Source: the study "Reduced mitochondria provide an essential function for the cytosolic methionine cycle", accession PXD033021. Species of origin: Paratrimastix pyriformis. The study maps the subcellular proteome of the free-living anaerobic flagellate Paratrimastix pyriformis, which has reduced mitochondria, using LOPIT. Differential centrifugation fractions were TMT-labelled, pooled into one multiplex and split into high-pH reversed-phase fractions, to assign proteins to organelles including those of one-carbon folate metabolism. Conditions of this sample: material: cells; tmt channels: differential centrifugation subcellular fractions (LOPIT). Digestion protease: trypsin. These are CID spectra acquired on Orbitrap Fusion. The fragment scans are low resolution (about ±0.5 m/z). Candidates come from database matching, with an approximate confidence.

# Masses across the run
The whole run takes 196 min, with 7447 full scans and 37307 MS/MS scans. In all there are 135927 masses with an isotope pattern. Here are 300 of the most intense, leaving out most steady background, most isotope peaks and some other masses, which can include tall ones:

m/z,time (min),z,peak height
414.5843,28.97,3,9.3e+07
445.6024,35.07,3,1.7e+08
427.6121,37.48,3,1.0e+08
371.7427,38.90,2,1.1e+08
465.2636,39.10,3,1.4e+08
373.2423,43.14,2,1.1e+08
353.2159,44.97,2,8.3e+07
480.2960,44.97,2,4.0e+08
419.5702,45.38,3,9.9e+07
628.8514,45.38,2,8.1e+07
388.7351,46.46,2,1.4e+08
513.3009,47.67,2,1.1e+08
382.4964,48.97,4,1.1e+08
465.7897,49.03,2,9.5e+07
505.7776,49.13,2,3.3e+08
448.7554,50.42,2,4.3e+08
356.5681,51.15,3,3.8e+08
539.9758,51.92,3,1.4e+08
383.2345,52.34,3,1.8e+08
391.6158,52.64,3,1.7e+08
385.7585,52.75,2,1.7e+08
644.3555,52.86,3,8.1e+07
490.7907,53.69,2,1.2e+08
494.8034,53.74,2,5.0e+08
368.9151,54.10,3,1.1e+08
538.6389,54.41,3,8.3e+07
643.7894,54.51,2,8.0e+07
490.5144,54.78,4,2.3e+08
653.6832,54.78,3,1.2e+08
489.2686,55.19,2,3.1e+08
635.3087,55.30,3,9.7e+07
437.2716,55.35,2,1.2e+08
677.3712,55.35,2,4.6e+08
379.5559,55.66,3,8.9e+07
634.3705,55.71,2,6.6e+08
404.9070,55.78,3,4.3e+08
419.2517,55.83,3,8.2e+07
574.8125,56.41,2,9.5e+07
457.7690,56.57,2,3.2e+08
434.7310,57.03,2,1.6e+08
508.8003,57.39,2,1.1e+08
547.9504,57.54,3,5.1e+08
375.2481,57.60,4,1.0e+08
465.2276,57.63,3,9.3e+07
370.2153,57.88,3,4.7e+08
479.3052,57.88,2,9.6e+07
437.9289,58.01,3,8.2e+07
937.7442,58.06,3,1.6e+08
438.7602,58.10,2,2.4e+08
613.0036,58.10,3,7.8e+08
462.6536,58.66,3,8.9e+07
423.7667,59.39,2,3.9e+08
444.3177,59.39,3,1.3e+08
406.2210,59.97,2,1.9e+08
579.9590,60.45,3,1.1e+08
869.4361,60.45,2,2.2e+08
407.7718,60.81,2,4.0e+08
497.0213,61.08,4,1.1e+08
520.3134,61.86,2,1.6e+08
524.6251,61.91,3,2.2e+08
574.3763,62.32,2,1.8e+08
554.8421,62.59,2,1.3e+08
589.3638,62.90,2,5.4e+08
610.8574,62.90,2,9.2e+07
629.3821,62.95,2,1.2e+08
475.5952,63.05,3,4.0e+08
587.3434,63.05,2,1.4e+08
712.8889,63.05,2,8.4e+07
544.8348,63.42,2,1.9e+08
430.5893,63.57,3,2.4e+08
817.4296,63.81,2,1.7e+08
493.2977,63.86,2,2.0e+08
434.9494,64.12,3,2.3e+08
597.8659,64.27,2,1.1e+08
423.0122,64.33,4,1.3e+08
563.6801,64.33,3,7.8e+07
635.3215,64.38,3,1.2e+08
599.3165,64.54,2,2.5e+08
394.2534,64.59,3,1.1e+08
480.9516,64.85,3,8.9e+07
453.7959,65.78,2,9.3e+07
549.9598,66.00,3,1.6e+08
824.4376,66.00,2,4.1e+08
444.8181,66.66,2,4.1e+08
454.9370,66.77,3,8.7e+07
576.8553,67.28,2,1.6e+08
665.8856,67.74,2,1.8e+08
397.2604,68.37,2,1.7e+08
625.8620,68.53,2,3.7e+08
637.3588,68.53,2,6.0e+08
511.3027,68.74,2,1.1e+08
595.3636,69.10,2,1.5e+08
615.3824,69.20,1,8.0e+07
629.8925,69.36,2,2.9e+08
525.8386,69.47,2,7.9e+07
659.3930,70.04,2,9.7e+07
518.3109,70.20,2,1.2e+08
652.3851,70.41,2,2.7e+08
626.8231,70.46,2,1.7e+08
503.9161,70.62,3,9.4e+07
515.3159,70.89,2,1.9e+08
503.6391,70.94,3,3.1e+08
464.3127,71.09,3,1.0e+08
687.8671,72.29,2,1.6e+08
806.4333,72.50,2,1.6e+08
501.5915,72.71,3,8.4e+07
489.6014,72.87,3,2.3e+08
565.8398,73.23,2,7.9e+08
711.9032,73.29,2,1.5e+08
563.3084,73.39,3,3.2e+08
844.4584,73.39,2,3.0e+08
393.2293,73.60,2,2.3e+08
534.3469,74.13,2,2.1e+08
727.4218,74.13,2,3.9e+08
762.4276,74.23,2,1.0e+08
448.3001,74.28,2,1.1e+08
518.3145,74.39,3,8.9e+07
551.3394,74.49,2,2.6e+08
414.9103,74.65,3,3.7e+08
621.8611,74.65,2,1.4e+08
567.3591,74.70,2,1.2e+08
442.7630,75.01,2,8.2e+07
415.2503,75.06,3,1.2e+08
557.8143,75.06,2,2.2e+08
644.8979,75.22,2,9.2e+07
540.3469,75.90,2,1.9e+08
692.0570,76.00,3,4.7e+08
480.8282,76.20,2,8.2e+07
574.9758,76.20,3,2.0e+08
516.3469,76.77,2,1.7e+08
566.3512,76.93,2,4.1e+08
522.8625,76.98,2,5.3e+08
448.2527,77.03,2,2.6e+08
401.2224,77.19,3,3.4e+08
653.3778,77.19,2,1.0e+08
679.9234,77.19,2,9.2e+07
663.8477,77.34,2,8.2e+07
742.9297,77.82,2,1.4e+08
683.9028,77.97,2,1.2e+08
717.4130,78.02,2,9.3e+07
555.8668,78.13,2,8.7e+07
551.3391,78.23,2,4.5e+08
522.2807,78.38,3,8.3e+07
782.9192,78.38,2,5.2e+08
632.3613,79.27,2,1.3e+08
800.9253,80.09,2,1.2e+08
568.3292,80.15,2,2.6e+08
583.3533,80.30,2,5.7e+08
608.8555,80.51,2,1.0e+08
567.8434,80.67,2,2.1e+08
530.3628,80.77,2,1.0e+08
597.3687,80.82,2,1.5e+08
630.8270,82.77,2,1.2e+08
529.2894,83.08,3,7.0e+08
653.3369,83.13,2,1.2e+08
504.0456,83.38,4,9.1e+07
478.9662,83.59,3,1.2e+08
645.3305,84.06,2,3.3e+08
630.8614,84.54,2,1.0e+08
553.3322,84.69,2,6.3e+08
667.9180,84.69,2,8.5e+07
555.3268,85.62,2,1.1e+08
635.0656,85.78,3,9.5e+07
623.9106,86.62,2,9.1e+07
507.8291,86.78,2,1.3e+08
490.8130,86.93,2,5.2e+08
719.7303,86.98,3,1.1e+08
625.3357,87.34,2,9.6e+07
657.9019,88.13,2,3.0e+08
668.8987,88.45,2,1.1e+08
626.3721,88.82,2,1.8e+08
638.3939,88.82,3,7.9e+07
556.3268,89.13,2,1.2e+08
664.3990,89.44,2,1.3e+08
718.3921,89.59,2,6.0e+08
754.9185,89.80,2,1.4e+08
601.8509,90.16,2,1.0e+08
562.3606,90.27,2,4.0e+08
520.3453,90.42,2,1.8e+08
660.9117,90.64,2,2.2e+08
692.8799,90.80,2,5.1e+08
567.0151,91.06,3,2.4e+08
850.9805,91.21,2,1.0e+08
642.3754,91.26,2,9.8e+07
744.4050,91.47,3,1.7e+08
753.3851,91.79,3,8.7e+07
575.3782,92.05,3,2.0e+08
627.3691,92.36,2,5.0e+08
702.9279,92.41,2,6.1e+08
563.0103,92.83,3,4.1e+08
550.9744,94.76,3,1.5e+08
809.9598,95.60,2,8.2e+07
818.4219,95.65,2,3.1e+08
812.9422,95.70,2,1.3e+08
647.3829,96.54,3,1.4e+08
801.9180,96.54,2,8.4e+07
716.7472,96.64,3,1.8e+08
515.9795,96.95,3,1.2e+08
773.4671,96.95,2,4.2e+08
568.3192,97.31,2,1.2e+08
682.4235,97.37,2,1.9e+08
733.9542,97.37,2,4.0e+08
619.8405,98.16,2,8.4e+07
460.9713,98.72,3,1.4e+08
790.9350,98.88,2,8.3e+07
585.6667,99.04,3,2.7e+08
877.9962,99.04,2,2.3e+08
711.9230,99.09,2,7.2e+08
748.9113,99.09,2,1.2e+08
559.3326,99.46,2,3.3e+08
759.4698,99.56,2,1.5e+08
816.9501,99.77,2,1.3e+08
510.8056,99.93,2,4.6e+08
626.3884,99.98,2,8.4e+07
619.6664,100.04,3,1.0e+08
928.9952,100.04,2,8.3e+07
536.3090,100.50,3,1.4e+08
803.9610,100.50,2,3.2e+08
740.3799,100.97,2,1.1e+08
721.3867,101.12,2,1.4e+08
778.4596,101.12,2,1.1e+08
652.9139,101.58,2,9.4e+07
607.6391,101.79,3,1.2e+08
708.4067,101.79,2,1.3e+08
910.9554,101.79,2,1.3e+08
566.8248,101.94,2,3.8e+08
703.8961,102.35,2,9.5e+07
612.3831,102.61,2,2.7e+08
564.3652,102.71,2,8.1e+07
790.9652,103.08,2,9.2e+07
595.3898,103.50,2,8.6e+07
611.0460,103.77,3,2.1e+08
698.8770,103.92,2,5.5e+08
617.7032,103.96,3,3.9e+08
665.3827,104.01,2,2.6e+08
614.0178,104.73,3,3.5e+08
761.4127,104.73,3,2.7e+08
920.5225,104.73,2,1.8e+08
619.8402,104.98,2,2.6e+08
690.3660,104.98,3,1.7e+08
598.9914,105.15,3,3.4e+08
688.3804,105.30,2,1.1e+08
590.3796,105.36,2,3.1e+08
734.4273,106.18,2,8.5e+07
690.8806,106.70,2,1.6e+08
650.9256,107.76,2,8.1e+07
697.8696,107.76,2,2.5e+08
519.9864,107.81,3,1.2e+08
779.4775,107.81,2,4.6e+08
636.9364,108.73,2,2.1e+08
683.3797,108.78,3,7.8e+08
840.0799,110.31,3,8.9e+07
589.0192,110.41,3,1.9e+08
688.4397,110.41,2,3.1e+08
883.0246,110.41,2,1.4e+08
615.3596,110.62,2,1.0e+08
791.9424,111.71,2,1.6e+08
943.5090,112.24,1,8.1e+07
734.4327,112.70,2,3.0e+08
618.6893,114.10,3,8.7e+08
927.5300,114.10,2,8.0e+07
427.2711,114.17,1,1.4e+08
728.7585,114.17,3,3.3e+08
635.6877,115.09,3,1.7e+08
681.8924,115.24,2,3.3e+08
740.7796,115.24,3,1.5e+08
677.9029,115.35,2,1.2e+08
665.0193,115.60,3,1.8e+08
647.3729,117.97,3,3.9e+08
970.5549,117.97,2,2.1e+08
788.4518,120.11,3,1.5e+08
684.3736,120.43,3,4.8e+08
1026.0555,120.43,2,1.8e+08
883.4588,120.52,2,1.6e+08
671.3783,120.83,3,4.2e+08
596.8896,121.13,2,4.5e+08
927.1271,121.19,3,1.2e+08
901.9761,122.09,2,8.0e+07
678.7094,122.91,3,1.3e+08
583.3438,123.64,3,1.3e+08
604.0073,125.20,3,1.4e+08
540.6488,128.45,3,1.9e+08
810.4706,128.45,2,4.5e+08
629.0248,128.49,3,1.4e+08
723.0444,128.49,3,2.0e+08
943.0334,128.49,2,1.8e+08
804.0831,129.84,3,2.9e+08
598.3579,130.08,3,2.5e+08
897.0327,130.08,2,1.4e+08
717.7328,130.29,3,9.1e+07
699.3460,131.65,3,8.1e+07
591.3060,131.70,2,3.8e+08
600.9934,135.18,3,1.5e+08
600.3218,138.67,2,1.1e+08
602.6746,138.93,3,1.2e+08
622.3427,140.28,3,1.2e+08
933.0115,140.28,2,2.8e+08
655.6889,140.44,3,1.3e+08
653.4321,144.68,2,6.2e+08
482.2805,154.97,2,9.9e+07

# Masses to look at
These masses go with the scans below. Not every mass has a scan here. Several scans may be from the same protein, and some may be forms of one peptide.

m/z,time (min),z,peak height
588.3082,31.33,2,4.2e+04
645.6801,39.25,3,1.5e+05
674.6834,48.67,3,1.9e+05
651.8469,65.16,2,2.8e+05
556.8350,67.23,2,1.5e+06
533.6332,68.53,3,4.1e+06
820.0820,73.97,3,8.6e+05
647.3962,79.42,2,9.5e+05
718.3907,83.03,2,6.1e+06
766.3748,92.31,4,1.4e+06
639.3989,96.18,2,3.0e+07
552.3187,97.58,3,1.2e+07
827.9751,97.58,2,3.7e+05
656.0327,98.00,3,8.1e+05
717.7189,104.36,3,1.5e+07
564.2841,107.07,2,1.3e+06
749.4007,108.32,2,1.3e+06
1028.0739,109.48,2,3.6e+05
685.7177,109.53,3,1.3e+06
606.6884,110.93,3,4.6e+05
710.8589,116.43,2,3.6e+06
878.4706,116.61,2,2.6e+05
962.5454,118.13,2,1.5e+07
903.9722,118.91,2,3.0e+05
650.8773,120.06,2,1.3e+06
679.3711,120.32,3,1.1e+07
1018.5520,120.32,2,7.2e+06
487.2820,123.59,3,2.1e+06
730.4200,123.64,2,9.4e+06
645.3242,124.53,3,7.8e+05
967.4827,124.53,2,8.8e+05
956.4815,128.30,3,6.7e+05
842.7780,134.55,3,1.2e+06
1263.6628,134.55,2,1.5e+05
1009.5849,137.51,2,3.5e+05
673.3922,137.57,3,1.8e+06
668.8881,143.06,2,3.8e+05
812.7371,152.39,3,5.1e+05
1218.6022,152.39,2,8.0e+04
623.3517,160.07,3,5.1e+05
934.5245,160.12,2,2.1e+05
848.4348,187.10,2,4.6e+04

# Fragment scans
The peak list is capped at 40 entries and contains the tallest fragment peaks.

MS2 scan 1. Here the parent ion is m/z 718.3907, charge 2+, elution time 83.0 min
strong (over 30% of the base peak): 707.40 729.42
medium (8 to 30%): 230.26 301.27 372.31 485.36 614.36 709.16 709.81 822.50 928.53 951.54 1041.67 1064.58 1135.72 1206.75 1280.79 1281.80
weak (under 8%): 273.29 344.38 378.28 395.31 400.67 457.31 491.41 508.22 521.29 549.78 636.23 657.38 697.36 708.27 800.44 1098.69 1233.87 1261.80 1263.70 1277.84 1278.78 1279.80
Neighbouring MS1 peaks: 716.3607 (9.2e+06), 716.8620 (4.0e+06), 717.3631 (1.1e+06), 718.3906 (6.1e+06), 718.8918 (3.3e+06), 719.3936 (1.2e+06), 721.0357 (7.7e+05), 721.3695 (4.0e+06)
What it could be:
* [+229.1629]-AALEDAQLGYR, probability 0.99
Source protein: La-related protein 1 (PAPYR_2051, A0ABQ8UXJ6)
Peak assignments: 395.31 is y3+, 508.22 is y4+, 707.40 is y6+, 822.50 is y7+, 951.54 is y8+, 1064.58 is y9+, 1135.72 is y10+, 301.27 is b1+, 372.31 is b2+, 485.36 is b3+, 614.36 is b4+, 729.42 is b5+, 800.44 is b6+, 928.53 is b7+, 1041.67 is b8+, 1098.69 is b9+, 1261.80 is b10+, 378.28 is y3-NH3+, 491.41 is y4-NH3+, 273.29 is a1+, 344.38 is a2+, 457.31 is a3+, 708.27 is y6+ iso1

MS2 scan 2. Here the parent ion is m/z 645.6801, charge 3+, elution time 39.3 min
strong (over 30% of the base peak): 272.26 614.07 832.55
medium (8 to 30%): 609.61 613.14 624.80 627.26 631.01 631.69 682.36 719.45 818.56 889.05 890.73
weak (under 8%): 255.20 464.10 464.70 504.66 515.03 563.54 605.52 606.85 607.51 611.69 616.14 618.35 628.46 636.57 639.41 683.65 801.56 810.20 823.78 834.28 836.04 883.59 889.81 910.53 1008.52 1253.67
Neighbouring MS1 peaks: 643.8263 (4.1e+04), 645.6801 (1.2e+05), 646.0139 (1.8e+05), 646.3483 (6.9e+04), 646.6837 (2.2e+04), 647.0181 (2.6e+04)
What it could be:
* [+229.1629]-QRPNTTPTQPSPEPR, probability 0.99
Source protein: Uncharacterized protein (PAPYR_4969, A0ABQ8UME4)
Peak assignments: 272.26 is y2+, 682.36 is y6+, 1008.52 is y9+, 563.54 is b8++, 1253.67 is b9+, 627.26 is b9++, 719.45 is b11++, 832.55 is b13++, 255.20 is y2-NH3+, 910.53 is b6-NH3+, 618.35 is b9-H2O++

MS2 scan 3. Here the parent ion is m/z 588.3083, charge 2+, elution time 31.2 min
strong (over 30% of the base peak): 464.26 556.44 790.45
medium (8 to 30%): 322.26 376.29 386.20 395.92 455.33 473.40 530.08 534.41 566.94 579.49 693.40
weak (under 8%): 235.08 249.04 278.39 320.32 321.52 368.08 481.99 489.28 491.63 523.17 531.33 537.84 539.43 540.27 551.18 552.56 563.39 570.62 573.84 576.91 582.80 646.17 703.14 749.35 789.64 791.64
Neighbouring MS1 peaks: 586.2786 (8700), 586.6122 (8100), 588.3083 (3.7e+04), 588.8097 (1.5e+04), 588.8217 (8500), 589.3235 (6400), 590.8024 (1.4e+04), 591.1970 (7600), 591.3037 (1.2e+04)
What it could be:
* TM[+15.9949]HPYGPK[+229.1629], probability 0.99
Source protein: Hydrogenase maturase (PAPYR_1252, A0ABQ8UWZ2)
Peak assignments: 376.29 is y1+, 473.40 is y2+, 530.08 is y3+, 693.40 is y4+, 790.45 is y5+, 395.92 is y5++, 464.26 is y6++, 537.84 is y7++, 249.04 is b2+, 386.20 is b3+, 646.17 is b5+, 703.14 is b6+, 455.33 is y2-H2O+, 368.08 is b3-H2O+, 579.49 is parent-H2O++, 791.64 is y5+ iso1

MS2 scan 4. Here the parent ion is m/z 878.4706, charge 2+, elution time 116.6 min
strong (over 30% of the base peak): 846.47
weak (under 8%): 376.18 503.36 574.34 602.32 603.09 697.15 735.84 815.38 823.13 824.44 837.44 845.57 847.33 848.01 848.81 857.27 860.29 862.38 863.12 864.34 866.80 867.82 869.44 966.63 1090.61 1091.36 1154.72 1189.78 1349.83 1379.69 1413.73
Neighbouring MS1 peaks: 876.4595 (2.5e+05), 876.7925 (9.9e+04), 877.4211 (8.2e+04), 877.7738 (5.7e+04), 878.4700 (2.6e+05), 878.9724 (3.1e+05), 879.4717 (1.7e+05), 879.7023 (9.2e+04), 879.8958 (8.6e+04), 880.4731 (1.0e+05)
What it could be:
* [+229.1629]-IC[+57.0215]VPYTGM[+15.9949]ILSTR, probability 0.90
Source protein: Hydrogenase maturase (PAPYR_1252, A0ABQ8UWZ2)
Peak assignments: 1154.72 is y10+, 1413.73 is y12+, 503.36 is b2+, 602.32 is b3+, 862.38 is b5+, 845.57 is b5-NH3+, 574.34 is a3+, 869.44 is parent-H2O++

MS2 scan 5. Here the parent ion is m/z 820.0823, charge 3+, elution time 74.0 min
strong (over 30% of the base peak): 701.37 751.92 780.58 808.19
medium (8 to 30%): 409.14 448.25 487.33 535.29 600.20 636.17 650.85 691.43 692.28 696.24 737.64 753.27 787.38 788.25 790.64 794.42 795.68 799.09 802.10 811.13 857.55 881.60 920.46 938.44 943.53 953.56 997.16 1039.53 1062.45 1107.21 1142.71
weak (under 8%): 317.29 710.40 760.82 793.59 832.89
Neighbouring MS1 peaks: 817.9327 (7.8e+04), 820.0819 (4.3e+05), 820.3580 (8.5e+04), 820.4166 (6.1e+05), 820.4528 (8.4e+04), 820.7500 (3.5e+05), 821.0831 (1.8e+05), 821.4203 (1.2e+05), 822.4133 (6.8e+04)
What it could be:
* [+229.1629]-SGLPTTAGTTTTTTGSGTTSMAAR, probability 0.90
Source protein: La-related protein 1 (PAPYR_2051, A0ABQ8UXJ6)
Peak assignments: 448.25 is y4+, 535.29 is y5+, 794.42 is y8+, 938.44 is y10+, 1039.53 is y11+, 487.33 is b3+, 857.55 is b7+, 710.40 is b13++, 760.82 is b14++, 832.89 is b16++, 1107.21 is b22++, 1142.71 is b23++, 920.46 is y10-H2O+, 650.85 is b12-H2O++, 701.37 is b13-H2O++, 751.92 is b14-H2O++, 780.58 is b15-H2O++, 953.56 is b19-H2O++, 997.16 is b20-H2O++

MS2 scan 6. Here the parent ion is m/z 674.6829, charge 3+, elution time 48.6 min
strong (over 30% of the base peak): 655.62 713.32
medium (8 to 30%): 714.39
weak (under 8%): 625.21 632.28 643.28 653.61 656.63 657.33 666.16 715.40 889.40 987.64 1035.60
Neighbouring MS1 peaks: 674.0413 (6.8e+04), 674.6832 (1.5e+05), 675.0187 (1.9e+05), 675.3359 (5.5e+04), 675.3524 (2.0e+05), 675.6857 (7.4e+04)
What it could be:
* [+229.1629]-APAEDPPQPQHGPQAPR, probability 0.60
* anything else, probability 0.40
Source protein: Uncharacterized protein (PAPYR_3691, A0ABQ8UM81), if the peptide is right
Peak assignments: 655.62 is y12++, 1035.60 is b8+, 889.40 is b7-H2O+, 713.32 is b5+ or y13++

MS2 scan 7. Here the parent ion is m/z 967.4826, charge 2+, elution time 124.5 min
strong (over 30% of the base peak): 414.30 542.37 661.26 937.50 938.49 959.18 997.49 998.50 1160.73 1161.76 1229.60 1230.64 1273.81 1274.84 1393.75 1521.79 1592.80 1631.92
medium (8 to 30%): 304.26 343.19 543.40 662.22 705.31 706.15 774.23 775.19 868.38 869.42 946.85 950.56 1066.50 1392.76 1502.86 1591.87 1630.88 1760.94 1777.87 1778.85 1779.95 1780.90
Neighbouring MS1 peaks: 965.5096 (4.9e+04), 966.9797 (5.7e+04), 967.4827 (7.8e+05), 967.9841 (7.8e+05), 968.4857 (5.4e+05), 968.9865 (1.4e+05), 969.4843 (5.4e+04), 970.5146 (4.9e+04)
What it could be:
* [+229.1629]-LAQYYEYLPMEER, probability 0.99
Source protein: AP complex subunit sigma (PAPYR_1261, A0ABQ8USI5)
Peak assignments: 304.26 is y2+, 661.26 is y5+, 774.23 is y6+, 937.50 is y7+, 1066.50 is y8+, 1229.60 is y9+, 1392.76 is y10+, 1591.87 is y12+, 343.19 is b1+, 414.30 is b2+, 542.37 is b3+, 705.31 is b4+, 868.38 is b5+, 997.49 is b6+, 1160.73 is b7+, 1273.81 is b8+, 1630.88 is b11+, 543.40 is b3+ iso1, 662.22 is y5+ iso1, 938.49 is y7+ iso1

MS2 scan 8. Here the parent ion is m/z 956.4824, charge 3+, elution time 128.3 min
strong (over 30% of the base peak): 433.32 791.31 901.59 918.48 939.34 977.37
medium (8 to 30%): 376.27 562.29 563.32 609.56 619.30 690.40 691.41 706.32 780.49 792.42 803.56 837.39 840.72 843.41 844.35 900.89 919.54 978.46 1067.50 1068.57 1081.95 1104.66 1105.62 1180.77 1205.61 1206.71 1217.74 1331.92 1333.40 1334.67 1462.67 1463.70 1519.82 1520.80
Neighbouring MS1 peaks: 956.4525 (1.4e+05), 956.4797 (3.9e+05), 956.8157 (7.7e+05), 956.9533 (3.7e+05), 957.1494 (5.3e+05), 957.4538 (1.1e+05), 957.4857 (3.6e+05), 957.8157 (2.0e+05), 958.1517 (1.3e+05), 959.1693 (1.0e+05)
What it could be:
* [+229.1629]-EVGITNPNYLTGAQITEMSDSELR, probability 0.90
Source protein: Ion-transporting P-type ATPase (PAPYR_7381, A0ABQ8UD79)
Peak assignments: 619.30 is y5+, 706.32 is y6+, 837.39 is y7+, 1067.50 is y9+, 1180.77 is y10+, 690.40 is y12++, 1205.61 is y22++, 843.41 is b6+, 1217.74 is b9+, 609.56 is b9++, 780.49 is b13++, 900.89 is b15++, 1081.95 is b18++, 844.35 is b6+ iso1, 1068.57 is y9+ iso1

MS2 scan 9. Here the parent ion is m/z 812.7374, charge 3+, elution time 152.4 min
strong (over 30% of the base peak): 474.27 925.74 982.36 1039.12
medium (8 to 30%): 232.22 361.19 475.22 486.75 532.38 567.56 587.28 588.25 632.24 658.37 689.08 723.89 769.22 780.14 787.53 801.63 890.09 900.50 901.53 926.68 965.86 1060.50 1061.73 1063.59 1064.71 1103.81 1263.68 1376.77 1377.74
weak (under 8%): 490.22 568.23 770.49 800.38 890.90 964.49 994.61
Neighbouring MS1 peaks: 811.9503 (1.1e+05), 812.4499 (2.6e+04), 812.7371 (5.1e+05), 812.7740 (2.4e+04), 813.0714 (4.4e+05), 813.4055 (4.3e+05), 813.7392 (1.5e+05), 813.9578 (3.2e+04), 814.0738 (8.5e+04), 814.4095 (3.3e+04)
What it could be:
* [+229.1629]-TGTAEDC[+57.0215]VAELC[+57.0215]LEAILEGR, probability 0.99
Source protein: Uncharacterized protein (PAPYR_2284, A0ABQ8USD0)
Peak assignments: 232.22 is y2+, 361.19 is y3+, 474.27 is y4+, 658.37 is y6+, 787.53 is y7+, 900.50 is y8+, 1060.50 is y9+, 964.49 is b7+, 1063.59 is b8+, 1263.68 is b10+, 632.24 is b10++, 1376.77 is b11+, 689.08 is b11++, 890.09 is b14++, 925.74 is b15++, 982.36 is b16++, 770.49 is y7-NH3+, 532.38 is a4+ or b8++, 587.28 is y5+ or y10++, 769.22 is b12++ or y7-H2O+, 475.22 is y4+ iso1, 1064.71 is b8+ iso1, 1377.74 is b11+ iso1

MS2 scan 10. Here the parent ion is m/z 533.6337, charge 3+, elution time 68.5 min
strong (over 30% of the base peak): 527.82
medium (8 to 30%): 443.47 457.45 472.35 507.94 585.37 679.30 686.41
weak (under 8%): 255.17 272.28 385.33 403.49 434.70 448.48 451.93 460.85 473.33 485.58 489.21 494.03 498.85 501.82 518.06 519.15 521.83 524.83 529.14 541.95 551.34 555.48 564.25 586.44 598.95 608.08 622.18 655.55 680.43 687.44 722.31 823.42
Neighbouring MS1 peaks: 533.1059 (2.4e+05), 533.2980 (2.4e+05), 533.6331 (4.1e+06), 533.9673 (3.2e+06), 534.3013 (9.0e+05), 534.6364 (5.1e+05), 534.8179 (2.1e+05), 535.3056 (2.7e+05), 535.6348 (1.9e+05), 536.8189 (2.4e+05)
What it could be:
* [+229.1629]-TYGAGPHTISIPR, probability 0.99
Source protein: Hydrogenase maturase (PAPYR_1252, A0ABQ8UWZ2)
Peak assignments: 472.35 is y4+, 585.37 is y5+, 686.41 is y6+, 823.42 is y7+, 494.03 is b2+, 622.18 is b4+, 679.30 is b5+, 457.45 is b7++, 507.94 is b8++, 527.82 is parent-H2O+++, 473.33 is y4+ iso1, 586.44 is y5+ iso1, 680.43 is b5+ iso1, 687.44 is y6+ iso1

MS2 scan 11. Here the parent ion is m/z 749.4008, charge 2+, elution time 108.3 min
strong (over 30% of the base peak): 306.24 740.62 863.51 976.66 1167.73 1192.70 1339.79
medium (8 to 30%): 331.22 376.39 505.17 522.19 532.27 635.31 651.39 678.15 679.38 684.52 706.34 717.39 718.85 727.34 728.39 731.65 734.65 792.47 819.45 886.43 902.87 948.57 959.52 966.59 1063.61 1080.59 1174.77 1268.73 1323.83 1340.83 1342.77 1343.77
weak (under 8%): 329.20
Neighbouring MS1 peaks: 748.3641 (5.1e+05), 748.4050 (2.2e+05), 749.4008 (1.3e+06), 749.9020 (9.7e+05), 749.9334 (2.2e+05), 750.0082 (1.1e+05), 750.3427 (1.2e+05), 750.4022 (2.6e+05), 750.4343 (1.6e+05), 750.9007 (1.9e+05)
What it could be:
* [+229.1629]-TSNFLALSEMR, probability 0.99
Source protein: Uncharacterized protein (PAPYR_4673, A0ABQ8UJH8)
Peak assignments: 306.24 is y2+, 522.19 is y4+, 635.31 is y5+, 706.34 is y6+, 819.45 is y7+, 966.59 is y8+, 1080.59 is y9+, 1167.73 is y10+, 331.22 is b1+, 532.27 is b3+, 679.38 is b4+, 792.47 is b5+, 863.51 is b6+, 976.66 is b7+, 1063.61 is b8+, 1192.70 is b9+, 1323.83 is b10+, 505.17 is y4-NH3+, 959.52 is b7-NH3+, 651.39 is a4+, 948.57 is y8-H2O+ or a7+, 740.62 is parent-H2O++

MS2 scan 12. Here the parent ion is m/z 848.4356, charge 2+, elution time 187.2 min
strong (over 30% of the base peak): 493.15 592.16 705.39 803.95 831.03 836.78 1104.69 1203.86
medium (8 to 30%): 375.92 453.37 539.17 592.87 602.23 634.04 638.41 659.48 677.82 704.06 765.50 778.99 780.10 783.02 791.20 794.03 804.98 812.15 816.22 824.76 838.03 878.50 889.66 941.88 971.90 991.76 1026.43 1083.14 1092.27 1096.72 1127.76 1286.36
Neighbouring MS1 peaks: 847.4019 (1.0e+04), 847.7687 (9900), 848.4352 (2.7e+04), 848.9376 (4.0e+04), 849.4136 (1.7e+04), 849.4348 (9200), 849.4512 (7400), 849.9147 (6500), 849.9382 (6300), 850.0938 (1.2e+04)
What it could be:
* [+229.1629]-WSDFLLIVDQC[+57.0215]A, probability 0.85
* anything else, probability 0.15
Source protein: Uncharacterized protein (PAPYR_2284, A0ABQ8USD0)
Peak assignments: 493.15 is y4+, 592.16 is y5+, 705.39 is y6+, 765.50 is b4+, 878.50 is b5+, 991.76 is b6+, 1104.69 is b7+, 1203.86 is b8+

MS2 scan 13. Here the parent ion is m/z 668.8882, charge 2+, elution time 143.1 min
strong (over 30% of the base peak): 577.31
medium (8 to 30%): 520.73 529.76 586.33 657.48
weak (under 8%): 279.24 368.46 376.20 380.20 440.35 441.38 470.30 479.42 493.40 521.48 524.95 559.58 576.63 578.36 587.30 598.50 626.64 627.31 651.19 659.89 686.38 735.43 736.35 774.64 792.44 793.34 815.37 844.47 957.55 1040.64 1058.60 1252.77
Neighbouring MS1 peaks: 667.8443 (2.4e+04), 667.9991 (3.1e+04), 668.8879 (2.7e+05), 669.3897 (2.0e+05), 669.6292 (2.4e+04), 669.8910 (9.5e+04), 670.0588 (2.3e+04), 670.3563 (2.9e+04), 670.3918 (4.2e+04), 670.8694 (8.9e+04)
What it could be:
* [+229.1629]-ATNAVGTITLF, probability 0.90
Source protein: Hydrogenase maturase (PAPYR_1252, A0ABQ8UWZ2)
Peak assignments: 279.24 is y2+, 380.20 is y3+, 587.30 is b4+, 686.38 is b5+, 844.47 is b7+, 957.55 is b8+, 1058.60 is b9+, 577.31 is y5-NH3+, 659.89 is parent-H2O++, 578.36 is y5-NH3+ iso1

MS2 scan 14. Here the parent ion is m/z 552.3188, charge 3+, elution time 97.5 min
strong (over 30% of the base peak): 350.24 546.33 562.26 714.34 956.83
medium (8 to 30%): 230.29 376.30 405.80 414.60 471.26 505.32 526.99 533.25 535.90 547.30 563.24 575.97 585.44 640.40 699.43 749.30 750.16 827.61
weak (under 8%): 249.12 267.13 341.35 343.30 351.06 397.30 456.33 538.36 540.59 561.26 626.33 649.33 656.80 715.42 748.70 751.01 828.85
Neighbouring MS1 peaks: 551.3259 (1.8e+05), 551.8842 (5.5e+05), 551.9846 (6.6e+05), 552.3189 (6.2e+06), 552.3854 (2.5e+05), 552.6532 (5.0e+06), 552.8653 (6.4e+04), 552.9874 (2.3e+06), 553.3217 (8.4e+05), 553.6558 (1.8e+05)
What it could be:
* [+229.1629]-LLEELEHGEK[+229.1629], probability 0.99
Source protein: Ubiquitin-conjugating enzyme (PAPYR_10118, A0ABQ8UAI9)
Peak assignments: 376.30 is y1+, 505.32 is y2+, 562.26 is y3+, 699.43 is y4+, 350.24 is y4++, 471.26 is y6++, 535.90 is y7++, 656.80 is y9++, 343.30 is b1+, 456.33 is b2+, 585.44 is b3+, 714.34 is b4+, 827.61 is b5+, 956.83 is b6+, 575.97 is b8++, 640.40 is b9++, 526.99 is y7-H2O++, 538.36 is b7-H2O++, 414.60 is b5++ or y5++, 546.33 is parent-H2O+++, 563.24 is y3+ iso1, 715.42 is b4+ iso1

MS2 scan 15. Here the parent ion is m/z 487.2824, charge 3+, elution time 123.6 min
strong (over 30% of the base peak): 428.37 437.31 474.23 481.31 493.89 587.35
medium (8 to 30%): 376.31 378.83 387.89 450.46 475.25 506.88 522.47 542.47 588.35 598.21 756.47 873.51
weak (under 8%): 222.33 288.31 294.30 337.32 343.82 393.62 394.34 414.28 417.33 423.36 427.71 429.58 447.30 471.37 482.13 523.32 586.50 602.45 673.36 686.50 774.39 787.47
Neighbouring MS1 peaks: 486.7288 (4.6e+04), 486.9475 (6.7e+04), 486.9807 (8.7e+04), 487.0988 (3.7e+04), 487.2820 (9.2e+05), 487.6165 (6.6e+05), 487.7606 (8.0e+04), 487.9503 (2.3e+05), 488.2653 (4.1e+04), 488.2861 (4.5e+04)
What it could be:
* [+229.1629]-DGSIATVLGELR, probability 0.99
Source protein: Ubiquitin-conjugating enzyme (PAPYR_10118, A0ABQ8UAI9)
Peak assignments: 288.31 is y2+, 417.33 is y3+, 474.23 is y4+, 587.35 is y5+, 294.30 is y5++, 686.50 is y6+, 343.82 is y6++, 787.47 is y7+, 394.34 is y7++, 602.45 is b4+, 673.36 is b5+, 774.39 is b6+, 387.89 is b6++, 873.51 is b7+, 437.31 is b7++, 493.89 is b8++, 522.47 is b9++, 756.47 is b6-H2O+, 378.83 is b6-H2O++, 428.37 is b7-H2O++, 481.31 is parent-H2O+++, 475.25 is y4+ iso1, 588.35 is y5+ iso1

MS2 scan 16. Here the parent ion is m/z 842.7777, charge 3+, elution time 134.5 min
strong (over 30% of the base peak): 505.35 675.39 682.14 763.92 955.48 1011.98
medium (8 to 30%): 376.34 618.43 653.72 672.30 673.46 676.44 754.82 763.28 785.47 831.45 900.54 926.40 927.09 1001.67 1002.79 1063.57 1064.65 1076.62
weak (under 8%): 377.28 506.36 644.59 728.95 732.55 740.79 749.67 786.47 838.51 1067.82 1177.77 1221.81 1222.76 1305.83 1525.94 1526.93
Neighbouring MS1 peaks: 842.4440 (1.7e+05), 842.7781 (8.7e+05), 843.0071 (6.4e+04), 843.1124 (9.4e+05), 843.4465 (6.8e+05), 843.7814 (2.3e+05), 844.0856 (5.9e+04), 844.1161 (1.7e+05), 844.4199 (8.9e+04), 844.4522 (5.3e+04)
What it could be:
* [+229.1629]-ELTVLDYNQGYYYGLEK[+229.1629], probability 0.99
Source protein: La-related protein 1 (PAPYR_2051, A0ABQ8UXJ6)
Peak assignments: 376.34 is y1+, 505.35 is y2+, 618.43 is y3+, 838.51 is y5+, 1001.67 is y6+, 1221.81 is y8+, 732.55 is y10++, 672.30 is b4+, 785.47 is b5+, 900.54 is b6+, 1063.57 is b7+, 1177.77 is b8+, 1305.83 is b9+, 653.72 is b9++, 682.14 is b10++, 1525.94 is b11+, 763.28 is b11++, 926.40 is b13++, 1011.98 is b15++, 675.39 is y4+ or y9++, 377.28 is y1+ iso1, 506.36 is y2+ iso1, 786.47 is b5+ iso1, 1064.65 is b7+ iso1, 1222.76 is y8+ iso1, 1526.93 is b11+ iso1

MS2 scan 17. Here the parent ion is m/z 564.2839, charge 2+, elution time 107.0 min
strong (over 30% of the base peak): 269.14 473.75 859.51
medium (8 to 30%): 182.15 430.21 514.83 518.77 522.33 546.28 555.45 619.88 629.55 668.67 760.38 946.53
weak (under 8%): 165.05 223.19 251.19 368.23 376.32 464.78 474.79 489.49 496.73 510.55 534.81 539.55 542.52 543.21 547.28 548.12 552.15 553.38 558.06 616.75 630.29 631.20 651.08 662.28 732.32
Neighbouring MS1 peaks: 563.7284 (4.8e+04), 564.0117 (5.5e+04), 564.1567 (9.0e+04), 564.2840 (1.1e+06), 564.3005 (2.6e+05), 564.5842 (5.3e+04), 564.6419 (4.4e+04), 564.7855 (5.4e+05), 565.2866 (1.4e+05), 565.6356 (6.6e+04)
What it could be:
* [+229.1629]-GIGDGMVSY, probability 0.98
Source protein: Ubiquitin-conjugating enzyme (PAPYR_10118, A0ABQ8UAI9)
Peak assignments: 182.15 is y1+, 269.14 is y2+, 368.23 is y3+, 629.55 is b5+, 760.38 is b6+, 859.51 is b7+, 946.53 is b8+, 251.19 is y2-H2O+, 555.45 is parent-H2O++

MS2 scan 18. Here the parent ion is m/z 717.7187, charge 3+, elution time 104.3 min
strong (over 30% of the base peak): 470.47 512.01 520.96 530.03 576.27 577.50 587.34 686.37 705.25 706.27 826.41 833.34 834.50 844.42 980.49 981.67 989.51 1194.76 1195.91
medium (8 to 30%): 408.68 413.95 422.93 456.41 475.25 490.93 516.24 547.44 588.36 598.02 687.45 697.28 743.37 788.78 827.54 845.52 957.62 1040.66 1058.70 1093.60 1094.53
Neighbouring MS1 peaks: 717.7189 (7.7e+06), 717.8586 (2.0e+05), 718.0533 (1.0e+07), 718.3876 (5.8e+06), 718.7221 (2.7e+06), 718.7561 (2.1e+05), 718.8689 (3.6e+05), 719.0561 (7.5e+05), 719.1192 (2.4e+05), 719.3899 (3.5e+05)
Compared with scan 13, the neutral mass is about 814.37 Da heavier. The peaks in common include scan 13's b4+, b5+, b7+, b8+ and b9+. Moved by the same mass: scan 13's y2+ to 1093.60 (y8+ here).
What it could be:
* [+229.1629]-ATNAVGTITLFQETYHR, probability 0.99
Source protein: Hydrogenase maturase (PAPYR_1252, A0ABQ8UWZ2)
Peak assignments: 475.25 is y3+, 576.27 is y4+, 705.25 is y5+, 833.34 is y6+, 980.49 is y7+, 490.93 is y7++, 1093.60 is y8+, 547.44 is y8++, 598.02 is y9++, 516.24 is b3+, 587.34 is b4+, 686.37 is b5+, 743.37 is b6+, 844.42 is b7+, 422.93 is b7++, 957.62 is b8+, 1058.70 is b9+, 530.03 is b9++, 788.78 is b13++, 989.51 is b16++, 826.41 is b7-H2O+, 1040.66 is b9-H2O+, 520.96 is b9-H2O++, 577.50 is b10-H2O++, 470.47 is y11+++ or b8-H2O++, 588.36 is b4+ iso1, 687.45 is b5+ iso1, 827.54 is b7-H2O+ iso1, 834.50 is y6+ iso1, 845.52 is b7+ iso1, 981.67 is y7+ iso1

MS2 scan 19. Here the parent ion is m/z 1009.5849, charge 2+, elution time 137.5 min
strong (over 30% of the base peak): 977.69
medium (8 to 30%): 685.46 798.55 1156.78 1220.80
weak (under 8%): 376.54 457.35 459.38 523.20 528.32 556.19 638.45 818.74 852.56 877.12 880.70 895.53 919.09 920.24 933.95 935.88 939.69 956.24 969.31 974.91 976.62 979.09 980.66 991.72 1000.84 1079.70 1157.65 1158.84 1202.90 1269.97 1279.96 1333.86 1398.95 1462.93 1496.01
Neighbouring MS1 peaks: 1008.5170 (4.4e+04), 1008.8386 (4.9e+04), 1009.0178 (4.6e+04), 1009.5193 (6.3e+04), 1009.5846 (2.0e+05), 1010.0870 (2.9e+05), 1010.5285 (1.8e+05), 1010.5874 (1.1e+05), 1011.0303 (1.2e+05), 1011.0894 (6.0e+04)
What it could be:
* [+229.1629]-INVEIPALSITDM[+15.9949]K[+229.1629], probability 0.99
Source protein: Hydrogenase maturase (PAPYR_1252, A0ABQ8UWZ2)
Peak assignments: 376.54 is y1+, 638.45 is y3+, 852.56 is y5+, 939.69 is y6+, 1220.80 is y9+, 1333.86 is y10+, 1462.93 is y11+, 457.35 is b2+, 685.46 is b4+, 798.55 is b5+, 895.53 is b6+, 1079.70 is b8+, 1279.96 is b10+, 1496.01 is b12+, 528.32 is a3+, 1000.84 is parent-H2O++

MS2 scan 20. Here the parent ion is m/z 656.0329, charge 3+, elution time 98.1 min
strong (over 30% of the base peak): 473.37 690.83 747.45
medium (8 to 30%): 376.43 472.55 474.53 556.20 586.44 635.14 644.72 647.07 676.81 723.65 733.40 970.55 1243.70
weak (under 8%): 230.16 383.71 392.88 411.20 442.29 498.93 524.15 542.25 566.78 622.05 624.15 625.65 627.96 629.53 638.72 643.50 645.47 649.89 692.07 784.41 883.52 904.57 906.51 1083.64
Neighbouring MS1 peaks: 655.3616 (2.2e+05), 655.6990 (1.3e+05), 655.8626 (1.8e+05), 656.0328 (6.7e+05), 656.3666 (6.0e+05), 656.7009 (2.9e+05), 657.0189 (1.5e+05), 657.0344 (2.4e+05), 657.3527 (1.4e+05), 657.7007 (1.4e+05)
What it could be:
* [+229.1629]-GAPESIADLC[+57.0215]HLPK[+229.1629], probability 0.99
Source protein: Ion-transporting P-type ATPase (PAPYR_7381, A0ABQ8UD79)
Peak assignments: 376.43 is y1+, 473.37 is y2+, 586.44 is y3+, 723.65 is y4+, 883.52 is y5+, 442.29 is y5++, 556.20 is y7++, 784.41 is b6+, 970.55 is b8+, 1083.64 is b9+, 542.25 is b9++, 1243.70 is b10+, 690.83 is b11++, 747.45 is b12++, 643.50 is a5+, 474.53 is y2+ iso1

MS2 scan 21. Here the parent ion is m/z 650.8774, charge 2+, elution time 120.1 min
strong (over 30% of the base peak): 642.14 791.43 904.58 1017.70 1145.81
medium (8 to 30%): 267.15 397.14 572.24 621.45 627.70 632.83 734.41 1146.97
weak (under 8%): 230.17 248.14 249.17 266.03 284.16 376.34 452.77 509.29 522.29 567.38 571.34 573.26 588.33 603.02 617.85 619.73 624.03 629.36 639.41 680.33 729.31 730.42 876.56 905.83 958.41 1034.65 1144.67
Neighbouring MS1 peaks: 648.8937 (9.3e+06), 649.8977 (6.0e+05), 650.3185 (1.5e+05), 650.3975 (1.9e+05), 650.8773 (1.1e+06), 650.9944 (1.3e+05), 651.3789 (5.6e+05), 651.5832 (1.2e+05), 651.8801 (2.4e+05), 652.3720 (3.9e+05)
What it could be:
* [+229.1629]-YEVLGILQH, probability 0.99
Source protein: Hydrogenase maturase (PAPYR_1252, A0ABQ8UWZ2)
Peak assignments: 284.16 is y2+, 397.14 is y3+, 567.38 is y5+, 680.33 is y6+, 522.29 is b2+, 621.45 is b3+, 734.41 is b4+, 791.43 is b5+, 904.58 is b6+, 1017.70 is b7+, 1145.81 is b8+, 266.03 is y2-H2O+, 267.15 is y2-NH3+, 876.56 is a6+, 642.14 is parent-H2O++, 1146.97 is b8+ iso1

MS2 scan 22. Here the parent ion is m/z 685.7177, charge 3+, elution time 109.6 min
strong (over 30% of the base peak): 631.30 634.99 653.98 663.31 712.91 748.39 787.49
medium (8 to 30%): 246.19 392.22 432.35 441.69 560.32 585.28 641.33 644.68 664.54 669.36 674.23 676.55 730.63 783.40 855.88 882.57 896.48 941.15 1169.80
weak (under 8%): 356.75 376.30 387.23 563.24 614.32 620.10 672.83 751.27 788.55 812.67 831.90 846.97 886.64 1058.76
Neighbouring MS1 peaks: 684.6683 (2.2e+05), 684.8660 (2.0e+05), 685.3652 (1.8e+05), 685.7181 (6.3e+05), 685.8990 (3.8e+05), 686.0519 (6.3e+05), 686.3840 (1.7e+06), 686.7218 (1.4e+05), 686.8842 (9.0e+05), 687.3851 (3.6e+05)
What it could be:
* [+229.1629]-ILGQAAVDGDVGVAQSVAR, probability 0.99
Source protein: Uncharacterized protein (PAPYR_2284, A0ABQ8USD0)
Peak assignments: 246.19 is y2+, 432.35 is y4+, 560.32 is y5+, 631.30 is y6+, 730.63 is y7+, 787.49 is y8+, 886.64 is y9+, 1058.76 is y11+, 672.83 is y14++, 641.33 is b4+, 783.40 is b6+, 882.57 is b7+, 1169.80 is b10+, 585.28 is b10++, 634.99 is b11++, 663.31 is b12++, 712.91 is b13++, 748.39 is b14++, 812.67 is b15++, 855.88 is b16++, 941.15 is b18++, 614.32 is y6-NH3+, 846.97 is b16-H2O++, 896.48 is b17-H2O++, 788.55 is y8+ iso1

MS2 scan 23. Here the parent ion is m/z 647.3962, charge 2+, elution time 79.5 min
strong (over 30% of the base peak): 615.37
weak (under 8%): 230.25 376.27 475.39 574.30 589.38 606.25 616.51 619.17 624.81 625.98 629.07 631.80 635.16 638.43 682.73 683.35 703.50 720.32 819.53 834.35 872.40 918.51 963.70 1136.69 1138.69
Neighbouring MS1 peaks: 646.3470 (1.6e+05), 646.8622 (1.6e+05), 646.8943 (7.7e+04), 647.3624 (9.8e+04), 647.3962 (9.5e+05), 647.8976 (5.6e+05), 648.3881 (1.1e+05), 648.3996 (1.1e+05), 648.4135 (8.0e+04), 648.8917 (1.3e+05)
What it could be:
* [+229.1629]-TM[+15.9949]LEVVK[+229.1629], probability 0.90
Source protein: Hydrogenase maturase (PAPYR_1252, A0ABQ8UWZ2)
Peak assignments: 376.27 is y1+, 475.39 is y2+, 918.51 is b6+, 638.43 is parent-H2O++

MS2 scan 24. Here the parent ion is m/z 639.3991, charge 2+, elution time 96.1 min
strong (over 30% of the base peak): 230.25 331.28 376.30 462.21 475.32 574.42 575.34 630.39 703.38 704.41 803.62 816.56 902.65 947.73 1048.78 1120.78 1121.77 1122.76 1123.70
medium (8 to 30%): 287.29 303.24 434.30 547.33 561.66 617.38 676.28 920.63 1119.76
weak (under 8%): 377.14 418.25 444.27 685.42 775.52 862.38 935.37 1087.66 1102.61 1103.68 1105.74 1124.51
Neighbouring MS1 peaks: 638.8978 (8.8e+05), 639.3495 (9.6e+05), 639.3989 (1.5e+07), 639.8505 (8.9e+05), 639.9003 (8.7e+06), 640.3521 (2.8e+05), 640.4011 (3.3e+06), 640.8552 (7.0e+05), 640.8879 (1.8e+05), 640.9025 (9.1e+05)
Against scan 23, this peptide measures about 15.99 Da lighter. Recurring here: that scan's y1+ and y2+. Shifted by that mass: scan 23's b6+ to 902.65.
What it could be:
* [+229.1629]-TMLEVVK[+229.1629], probability 0.99
Source protein: Hydrogenase maturase (PAPYR_1252, A0ABQ8UWZ2)
Peak assignments: 376.30 is y1+, 475.32 is y2+, 574.42 is y3+, 703.38 is y4+, 816.56 is y5+, 947.73 is y6+, 331.28 is b1+, 462.21 is b2+, 704.41 is b4+, 902.65 is b6+, 685.42 is y4-H2O+, 444.27 is b2-H2O+, 303.24 is a1+, 434.30 is a2+, 547.33 is a3+, 775.52 is a5+, 630.39 is parent-H2O++, 377.14 is y1+ iso1

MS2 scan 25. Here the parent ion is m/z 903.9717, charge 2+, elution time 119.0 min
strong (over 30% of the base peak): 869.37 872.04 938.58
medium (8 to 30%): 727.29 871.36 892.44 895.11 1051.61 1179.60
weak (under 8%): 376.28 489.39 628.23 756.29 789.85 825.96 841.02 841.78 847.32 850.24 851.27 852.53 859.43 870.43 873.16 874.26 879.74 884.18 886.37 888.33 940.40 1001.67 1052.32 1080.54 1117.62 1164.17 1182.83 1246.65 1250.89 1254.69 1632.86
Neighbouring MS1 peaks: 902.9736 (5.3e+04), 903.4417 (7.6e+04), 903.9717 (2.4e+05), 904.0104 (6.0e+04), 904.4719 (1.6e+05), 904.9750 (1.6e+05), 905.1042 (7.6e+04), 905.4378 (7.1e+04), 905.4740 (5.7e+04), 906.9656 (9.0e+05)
What it could be:
* DLEQAAQLPNPDNIIR, probability 0.99
Source protein: Hydrogenase maturase (PAPYR_1252, A0ABQ8UWZ2)
Peak assignments: 727.29 is y6+, 938.58 is y8+, 1051.61 is y9+, 1179.60 is y10+, 789.85 is y14++, 628.23 is b6+, 756.29 is b7+, 869.37 is b8+, 1080.54 is b10+, 1632.86 is b15+, 851.27 is b8-H2O+, 852.53 is b8-NH3+, 895.11 is parent-H2O++, 870.43 is b8+ iso1

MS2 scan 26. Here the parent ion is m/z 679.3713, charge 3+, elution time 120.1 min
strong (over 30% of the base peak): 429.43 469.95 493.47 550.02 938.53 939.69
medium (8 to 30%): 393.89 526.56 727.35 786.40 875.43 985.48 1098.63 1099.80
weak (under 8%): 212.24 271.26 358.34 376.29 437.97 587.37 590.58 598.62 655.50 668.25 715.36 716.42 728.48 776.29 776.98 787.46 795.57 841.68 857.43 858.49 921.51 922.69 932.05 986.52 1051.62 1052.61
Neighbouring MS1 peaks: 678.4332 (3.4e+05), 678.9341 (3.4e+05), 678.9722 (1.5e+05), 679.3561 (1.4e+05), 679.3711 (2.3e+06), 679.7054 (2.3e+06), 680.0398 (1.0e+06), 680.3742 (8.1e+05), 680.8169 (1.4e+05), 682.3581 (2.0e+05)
Relative to scan 25, the neutral mass is about 229.16 Da heavier. Recurring here: that scan's y6+, y8+ and y9+. Moved by the same mass: that scan's b6+ to 857.43, b7+ to 985.48, b8+ to 1098.63.
What it could be:
* [+229.1629]-DLEQAAQLPNPDNIIR, probability 0.99
Source protein: Hydrogenase maturase (PAPYR_1252, A0ABQ8UWZ2)
Peak assignments: 727.35 is y6+, 938.53 is y8+, 469.95 is y8++, 1051.62 is y9+, 526.56 is y9++, 590.58 is y10++, 587.37 is b3+, 715.36 is b4+, 786.40 is b5+, 393.89 is b5++, 857.43 is b6+, 429.43 is b6++, 985.48 is b7+, 493.47 is b7++, 1098.63 is b8+, 550.02 is b8++, 655.50 is b10++, 875.43 is b14++, 921.51 is y8-NH3+, 728.48 is y6+ iso1, 787.46 is b5+ iso1, 858.49 is b6+ iso1, 986.52 is b7+ iso1, 1052.61 is y9+ iso1

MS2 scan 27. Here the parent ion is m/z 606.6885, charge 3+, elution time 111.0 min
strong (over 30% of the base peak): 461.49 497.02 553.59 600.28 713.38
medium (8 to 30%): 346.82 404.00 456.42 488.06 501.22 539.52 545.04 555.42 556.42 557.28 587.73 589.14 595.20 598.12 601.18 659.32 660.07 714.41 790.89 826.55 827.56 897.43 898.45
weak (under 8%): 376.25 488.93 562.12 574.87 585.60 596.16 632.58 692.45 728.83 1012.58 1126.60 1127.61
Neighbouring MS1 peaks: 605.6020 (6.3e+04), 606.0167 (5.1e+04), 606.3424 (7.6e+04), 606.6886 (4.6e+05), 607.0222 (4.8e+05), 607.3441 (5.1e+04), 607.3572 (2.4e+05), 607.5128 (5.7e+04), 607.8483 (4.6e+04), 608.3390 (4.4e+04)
What it could be:
* [+229.1629]-LLVHNDALLVYYR, probability 0.99
Source protein: Uncharacterized protein (PAPYR_4673, A0ABQ8UJH8)
Peak assignments: 501.22 is y3+, 600.28 is y4+, 713.38 is y5+, 826.55 is y6+, 897.43 is y7+, 1012.58 is y8+, 1126.60 is y9+, 632.58 is y10++, 456.42 is b2+, 555.42 is b3+, 692.45 is b4+, 346.82 is b4++, 404.00 is b5++, 461.49 is b6++, 497.02 is b7++, 553.59 is b8++, 659.32 is b10++, 556.42 is b3+ iso1, 827.56 is y6+ iso1

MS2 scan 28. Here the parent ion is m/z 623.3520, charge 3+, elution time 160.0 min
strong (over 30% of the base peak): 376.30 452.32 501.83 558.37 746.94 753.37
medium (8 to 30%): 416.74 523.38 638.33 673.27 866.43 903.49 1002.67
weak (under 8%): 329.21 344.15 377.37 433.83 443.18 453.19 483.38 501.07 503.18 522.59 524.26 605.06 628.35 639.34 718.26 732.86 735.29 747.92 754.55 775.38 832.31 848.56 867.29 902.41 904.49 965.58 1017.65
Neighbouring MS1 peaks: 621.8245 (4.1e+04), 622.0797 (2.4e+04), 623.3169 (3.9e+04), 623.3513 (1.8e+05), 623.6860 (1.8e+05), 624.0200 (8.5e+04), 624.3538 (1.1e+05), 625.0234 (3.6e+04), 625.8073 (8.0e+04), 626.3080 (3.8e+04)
What it could be:
* [+229.1629]-VPAMFGAVLDDFK[+229.1629], probability 0.99
Source protein: La-related protein 1 (PAPYR_2051, A0ABQ8UXJ6)
Peak assignments: 376.30 is y1+, 523.38 is y2+, 638.33 is y3+, 753.37 is y4+, 866.43 is y5+, 433.83 is y5++, 965.58 is y6+, 483.38 is y6++, 329.21 is b1+, 628.35 is b4+, 775.38 is b5+, 832.31 is b6+, 416.74 is b6++, 903.49 is b7+, 452.32 is b7++, 1002.67 is b8+, 501.83 is b8++, 558.37 is b9++, 673.27 is b11++, 746.94 is b12++, 735.29 is y4-H2O+, 443.18 is b7-H2O++, 524.26 is y2+ iso1, 639.34 is y3+ iso1, 754.55 is y4+ iso1, 867.29 is y5+ iso1, 904.49 is b7+ iso1

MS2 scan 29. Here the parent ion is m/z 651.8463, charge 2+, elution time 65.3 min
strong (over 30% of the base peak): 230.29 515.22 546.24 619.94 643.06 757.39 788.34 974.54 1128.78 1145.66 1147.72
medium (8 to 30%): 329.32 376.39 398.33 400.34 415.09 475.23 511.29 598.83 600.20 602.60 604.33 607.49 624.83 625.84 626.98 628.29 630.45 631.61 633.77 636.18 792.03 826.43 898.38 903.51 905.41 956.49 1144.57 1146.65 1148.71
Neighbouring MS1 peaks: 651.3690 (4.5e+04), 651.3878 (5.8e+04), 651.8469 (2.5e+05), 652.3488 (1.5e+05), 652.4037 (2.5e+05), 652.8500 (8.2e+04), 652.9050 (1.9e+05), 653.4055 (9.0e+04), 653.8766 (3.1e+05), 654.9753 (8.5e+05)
What it could be:
* [+229.1629]-VADLEAQGDR, probability 0.99
Source protein: Uncharacterized protein (PAPYR_4969, A0ABQ8UME4)
Peak assignments: 475.23 is y4+, 546.24 is y5+, 788.34 is y7+, 903.51 is y8+, 974.54 is y9+, 400.34 is b2+, 515.22 is b3+, 628.29 is b4+, 757.39 is b5+, 956.49 is b7+, 329.32 is b1+ or y6-H2O++, 643.06 is parent-H2O++

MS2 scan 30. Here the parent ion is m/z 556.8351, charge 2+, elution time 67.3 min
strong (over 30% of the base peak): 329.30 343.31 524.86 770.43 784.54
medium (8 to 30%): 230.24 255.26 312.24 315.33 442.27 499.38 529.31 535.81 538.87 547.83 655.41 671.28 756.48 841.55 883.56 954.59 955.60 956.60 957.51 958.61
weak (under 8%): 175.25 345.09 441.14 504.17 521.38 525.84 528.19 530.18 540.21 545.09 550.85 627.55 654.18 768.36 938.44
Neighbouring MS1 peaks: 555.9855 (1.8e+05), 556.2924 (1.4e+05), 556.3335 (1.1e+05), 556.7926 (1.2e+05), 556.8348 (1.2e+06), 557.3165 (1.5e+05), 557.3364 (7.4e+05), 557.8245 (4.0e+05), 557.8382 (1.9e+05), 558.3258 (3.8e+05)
What it could be:
* [+229.1629]-IVGGVEGPR, probability 0.98
Source protein: Uncharacterized protein (PAPYR_4673, A0ABQ8UJH8)
Peak assignments: 175.25 is y1+, 329.30 is y3+, 671.28 is y7+, 770.43 is y8+, 343.31 is b1+, 442.27 is b2+, 499.38 is b3+, 655.41 is b5+, 784.54 is b6+, 841.55 is b7+, 938.44 is b8+, 255.26 is y2-NH3+, 312.24 is y3-NH3+, 315.33 is a1+, 627.55 is a5+, 756.48 is a6+, 547.83 is parent-H2O++

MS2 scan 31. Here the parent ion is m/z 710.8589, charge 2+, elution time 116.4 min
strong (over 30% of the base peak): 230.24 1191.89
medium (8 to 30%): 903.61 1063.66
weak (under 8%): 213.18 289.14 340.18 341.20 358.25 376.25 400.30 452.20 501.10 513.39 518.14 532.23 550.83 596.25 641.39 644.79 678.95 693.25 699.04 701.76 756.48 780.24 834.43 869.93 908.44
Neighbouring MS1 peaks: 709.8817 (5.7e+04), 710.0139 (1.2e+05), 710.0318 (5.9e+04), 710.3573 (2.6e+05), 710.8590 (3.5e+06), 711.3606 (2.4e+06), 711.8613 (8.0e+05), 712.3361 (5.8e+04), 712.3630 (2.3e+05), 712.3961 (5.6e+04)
What it could be:
* [+229.1629]-GLIQDFC[+57.0215]QPN, probability 0.99
Source protein: Hydrogenase maturase (PAPYR_1252, A0ABQ8UWZ2)
Peak assignments: 230.24 is y2+, 358.25 is y3+, 518.14 is y4+, 780.24 is y6+, 908.44 is y7+, 513.39 is b3+, 641.39 is b4+, 756.48 is b5+, 903.61 is b6+, 1063.66 is b7+, 1191.89 is b8+, 213.18 is y2-NH3+, 501.10 is y4-NH3+

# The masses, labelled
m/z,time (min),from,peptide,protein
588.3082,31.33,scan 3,TM[+15.9949]HPYGPK[+229.1629],Hydrogenase maturase (A0ABQ8UWZ2)
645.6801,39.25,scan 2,[+229.1629]-QRPNTTPTQPSPEPR,Uncharacterized protein (A0ABQ8UME4)
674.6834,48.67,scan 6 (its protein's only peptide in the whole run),[+229.1629]-APAEDPPQPQHGPQAPR (uncertain),"Uncharacterized protein (A0ABQ8UM81), if the peptide is right (rests on one peptide)"
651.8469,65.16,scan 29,[+229.1629]-VADLEAQGDR,Uncharacterized protein (A0ABQ8UME4)
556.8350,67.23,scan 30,[+229.1629]-IVGGVEGPR,Uncharacterized protein (A0ABQ8UJH8)
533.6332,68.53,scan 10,[+229.1629]-TYGAGPHTISIPR,Hydrogenase maturase (A0ABQ8UWZ2)
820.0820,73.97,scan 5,[+229.1629]-SGLPTTAGTTTTTTGSGTTSMAAR,La-related protein 1 (A0ABQ8UXJ6)
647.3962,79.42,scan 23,[+229.1629]-TM[+15.9949]LEVVK[+229.1629],Hydrogenase maturase (A0ABQ8UWZ2)
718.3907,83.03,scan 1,[+229.1629]-AALEDAQLGYR,La-related protein 1 (A0ABQ8UXJ6)
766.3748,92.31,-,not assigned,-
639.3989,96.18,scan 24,[+229.1629]-TMLEVVK[+229.1629],Hydrogenase maturase (A0ABQ8UWZ2)
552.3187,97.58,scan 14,[+229.1629]-LLEELEHGEK[+229.1629],Ubiquitin-conjugating enzyme (A0ABQ8UAI9)
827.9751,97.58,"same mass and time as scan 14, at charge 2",[+229.1629]-LLEELEHGEK[+229.1629],Ubiquitin-conjugating enzyme (A0ABQ8UAI9)
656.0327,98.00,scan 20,[+229.1629]-GAPESIADLC[+57.0215]HLPK[+229.1629],Ion-transporting P-type ATPase (A0ABQ8UD79)
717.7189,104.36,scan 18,[+229.1629]-ATNAVGTITLFQETYHR,Hydrogenase maturase (A0ABQ8UWZ2)
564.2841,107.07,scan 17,[+229.1629]-GIGDGMVSY,Ubiquitin-conjugating enzyme (A0ABQ8UAI9)
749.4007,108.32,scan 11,[+229.1629]-TSNFLALSEMR,Uncharacterized protein (A0ABQ8UJH8)
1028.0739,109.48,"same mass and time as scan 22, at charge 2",[+229.1629]-ILGQAAVDGDVGVAQSVAR,Uncharacterized protein (A0ABQ8USD0)
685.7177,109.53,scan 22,[+229.1629]-ILGQAAVDGDVGVAQSVAR,Uncharacterized protein (A0ABQ8USD0)
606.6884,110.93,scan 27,[+229.1629]-LLVHNDALLVYYR,Uncharacterized protein (A0ABQ8UJH8)
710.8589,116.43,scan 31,[+229.1629]-GLIQDFC[+57.0215]QPN,Hydrogenase maturase (A0ABQ8UWZ2)
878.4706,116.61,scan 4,[+229.1629]-IC[+57.0215]VPYTGM[+15.9949]ILSTR,Hydrogenase maturase (A0ABQ8UWZ2)
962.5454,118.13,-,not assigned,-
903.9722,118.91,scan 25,DLEQAAQLPNPDNIIR,Hydrogenase maturase (A0ABQ8UWZ2)
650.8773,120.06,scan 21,[+229.1629]-YEVLGILQH,Hydrogenase maturase (A0ABQ8UWZ2)
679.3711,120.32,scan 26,[+229.1629]-DLEQAAQLPNPDNIIR,Hydrogenase maturase (A0ABQ8UWZ2)
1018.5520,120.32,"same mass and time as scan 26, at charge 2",[+229.1629]-DLEQAAQLPNPDNIIR,Hydrogenase maturase (A0ABQ8UWZ2)
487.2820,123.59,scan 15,[+229.1629]-DGSIATVLGELR,Ubiquitin-conjugating enzyme (A0ABQ8UAI9)
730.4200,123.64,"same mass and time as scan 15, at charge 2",[+229.1629]-DGSIATVLGELR,Ubiquitin-conjugating enzyme (A0ABQ8UAI9)
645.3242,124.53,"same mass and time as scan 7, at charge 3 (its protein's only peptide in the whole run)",[+229.1629]-LAQYYEYLPMEER,AP complex subunit sigma (A0ABQ8USI5) (rests on one peptide)
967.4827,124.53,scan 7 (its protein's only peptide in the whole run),[+229.1629]-LAQYYEYLPMEER,AP complex subunit sigma (A0ABQ8USI5) (rests on one peptide)
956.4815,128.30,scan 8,[+229.1629]-EVGITNPNYLTGAQITEMSDSELR,Ion-transporting P-type ATPase (A0ABQ8UD79)
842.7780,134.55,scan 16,[+229.1629]-ELTVLDYNQGYYYGLEK[+229.1629],La-related protein 1 (A0ABQ8UXJ6)
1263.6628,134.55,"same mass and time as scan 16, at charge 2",[+229.1629]-ELTVLDYNQGYYYGLEK[+229.1629],La-related protein 1 (A0ABQ8UXJ6)
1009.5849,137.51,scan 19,[+229.1629]-INVEIPALSITDM[+15.9949]K[+229.1629],Hydrogenase maturase (A0ABQ8UWZ2)
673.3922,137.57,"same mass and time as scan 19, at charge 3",[+229.1629]-INVEIPALSITDM[+15.9949]K[+229.1629],Hydrogenase maturase (A0ABQ8UWZ2)
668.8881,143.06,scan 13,[+229.1629]-ATNAVGTITLF,Hydrogenase maturase (A0ABQ8UWZ2)
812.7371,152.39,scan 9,[+229.1629]-TGTAEDC[+57.0215]VAELC[+57.0215]LEAILEGR,Uncharacterized protein (A0ABQ8USD0)
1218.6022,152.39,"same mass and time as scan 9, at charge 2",[+229.1629]-TGTAEDC[+57.0215]VAELC[+57.0215]LEAILEGR,Uncharacterized protein (A0ABQ8USD0)
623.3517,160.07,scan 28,[+229.1629]-VPAMFGAVLDDFK[+229.1629],La-related protein 1 (A0ABQ8UXJ6)
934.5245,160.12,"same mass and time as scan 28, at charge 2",[+229.1629]-VPAMFGAVLDDFK[+229.1629],La-related protein 1 (A0ABQ8UXJ6)
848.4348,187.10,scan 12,[+229.1629]-WSDFLLIVDQC[+57.0215]A,Uncharacterized protein (A0ABQ8USD0)

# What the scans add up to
- Scans 1, 5, 16 and 28: 4 peptides of La-related protein 1 (PAPYR_2051, A0ABQ8UXJ6). These scans cover residues 348-371, 1126-1136 and 1211-1240 of its 1389 residues.
- Scans 2 and 29: 2 peptides of Uncharacterized protein (PAPYR_4969, A0ABQ8UME4). These scans cover residues 4-18 and 840-849 of its 1233 residues.
- Scans 3, 4, 10, 13, 18, 19, 21, 23, 24, 25, 26 and 31: 10 peptides of Hydrogenase maturase (PAPYR_1252, A0ABQ8UWZ2). These scans cover residues 9-24, 198-211, 215-231, 236-243, 277-285, 292-304, 335-347, 531-537 and 569-578 of its 635 residues.
- Scans 8 and 20: 2 peptides of Ion-transporting P-type ATPase (PAPYR_7381, A0ABQ8UD79). These scans cover residues 556-569 and 676-699 of its 1028 residues.
- Scans 9, 12 and 22: 3 peptides of Uncharacterized protein (PAPYR_2284, A0ABQ8USD0). These scans cover residues 201-212, 454-473 and 720-738 of its 908 residues.
- Scans 11, 27 and 30: 3 peptides of Uncharacterized protein (PAPYR_4673, A0ABQ8UJH8). These scans cover residues 135-145, 197-209 and 584-592 of its 788 residues.
- Scans 14, 15 and 17: 3 peptides of Ubiquitin-conjugating enzyme (PAPYR_10118, A0ABQ8UAI9). These scans cover residues 12-30 and 105-116 of its 136 residues.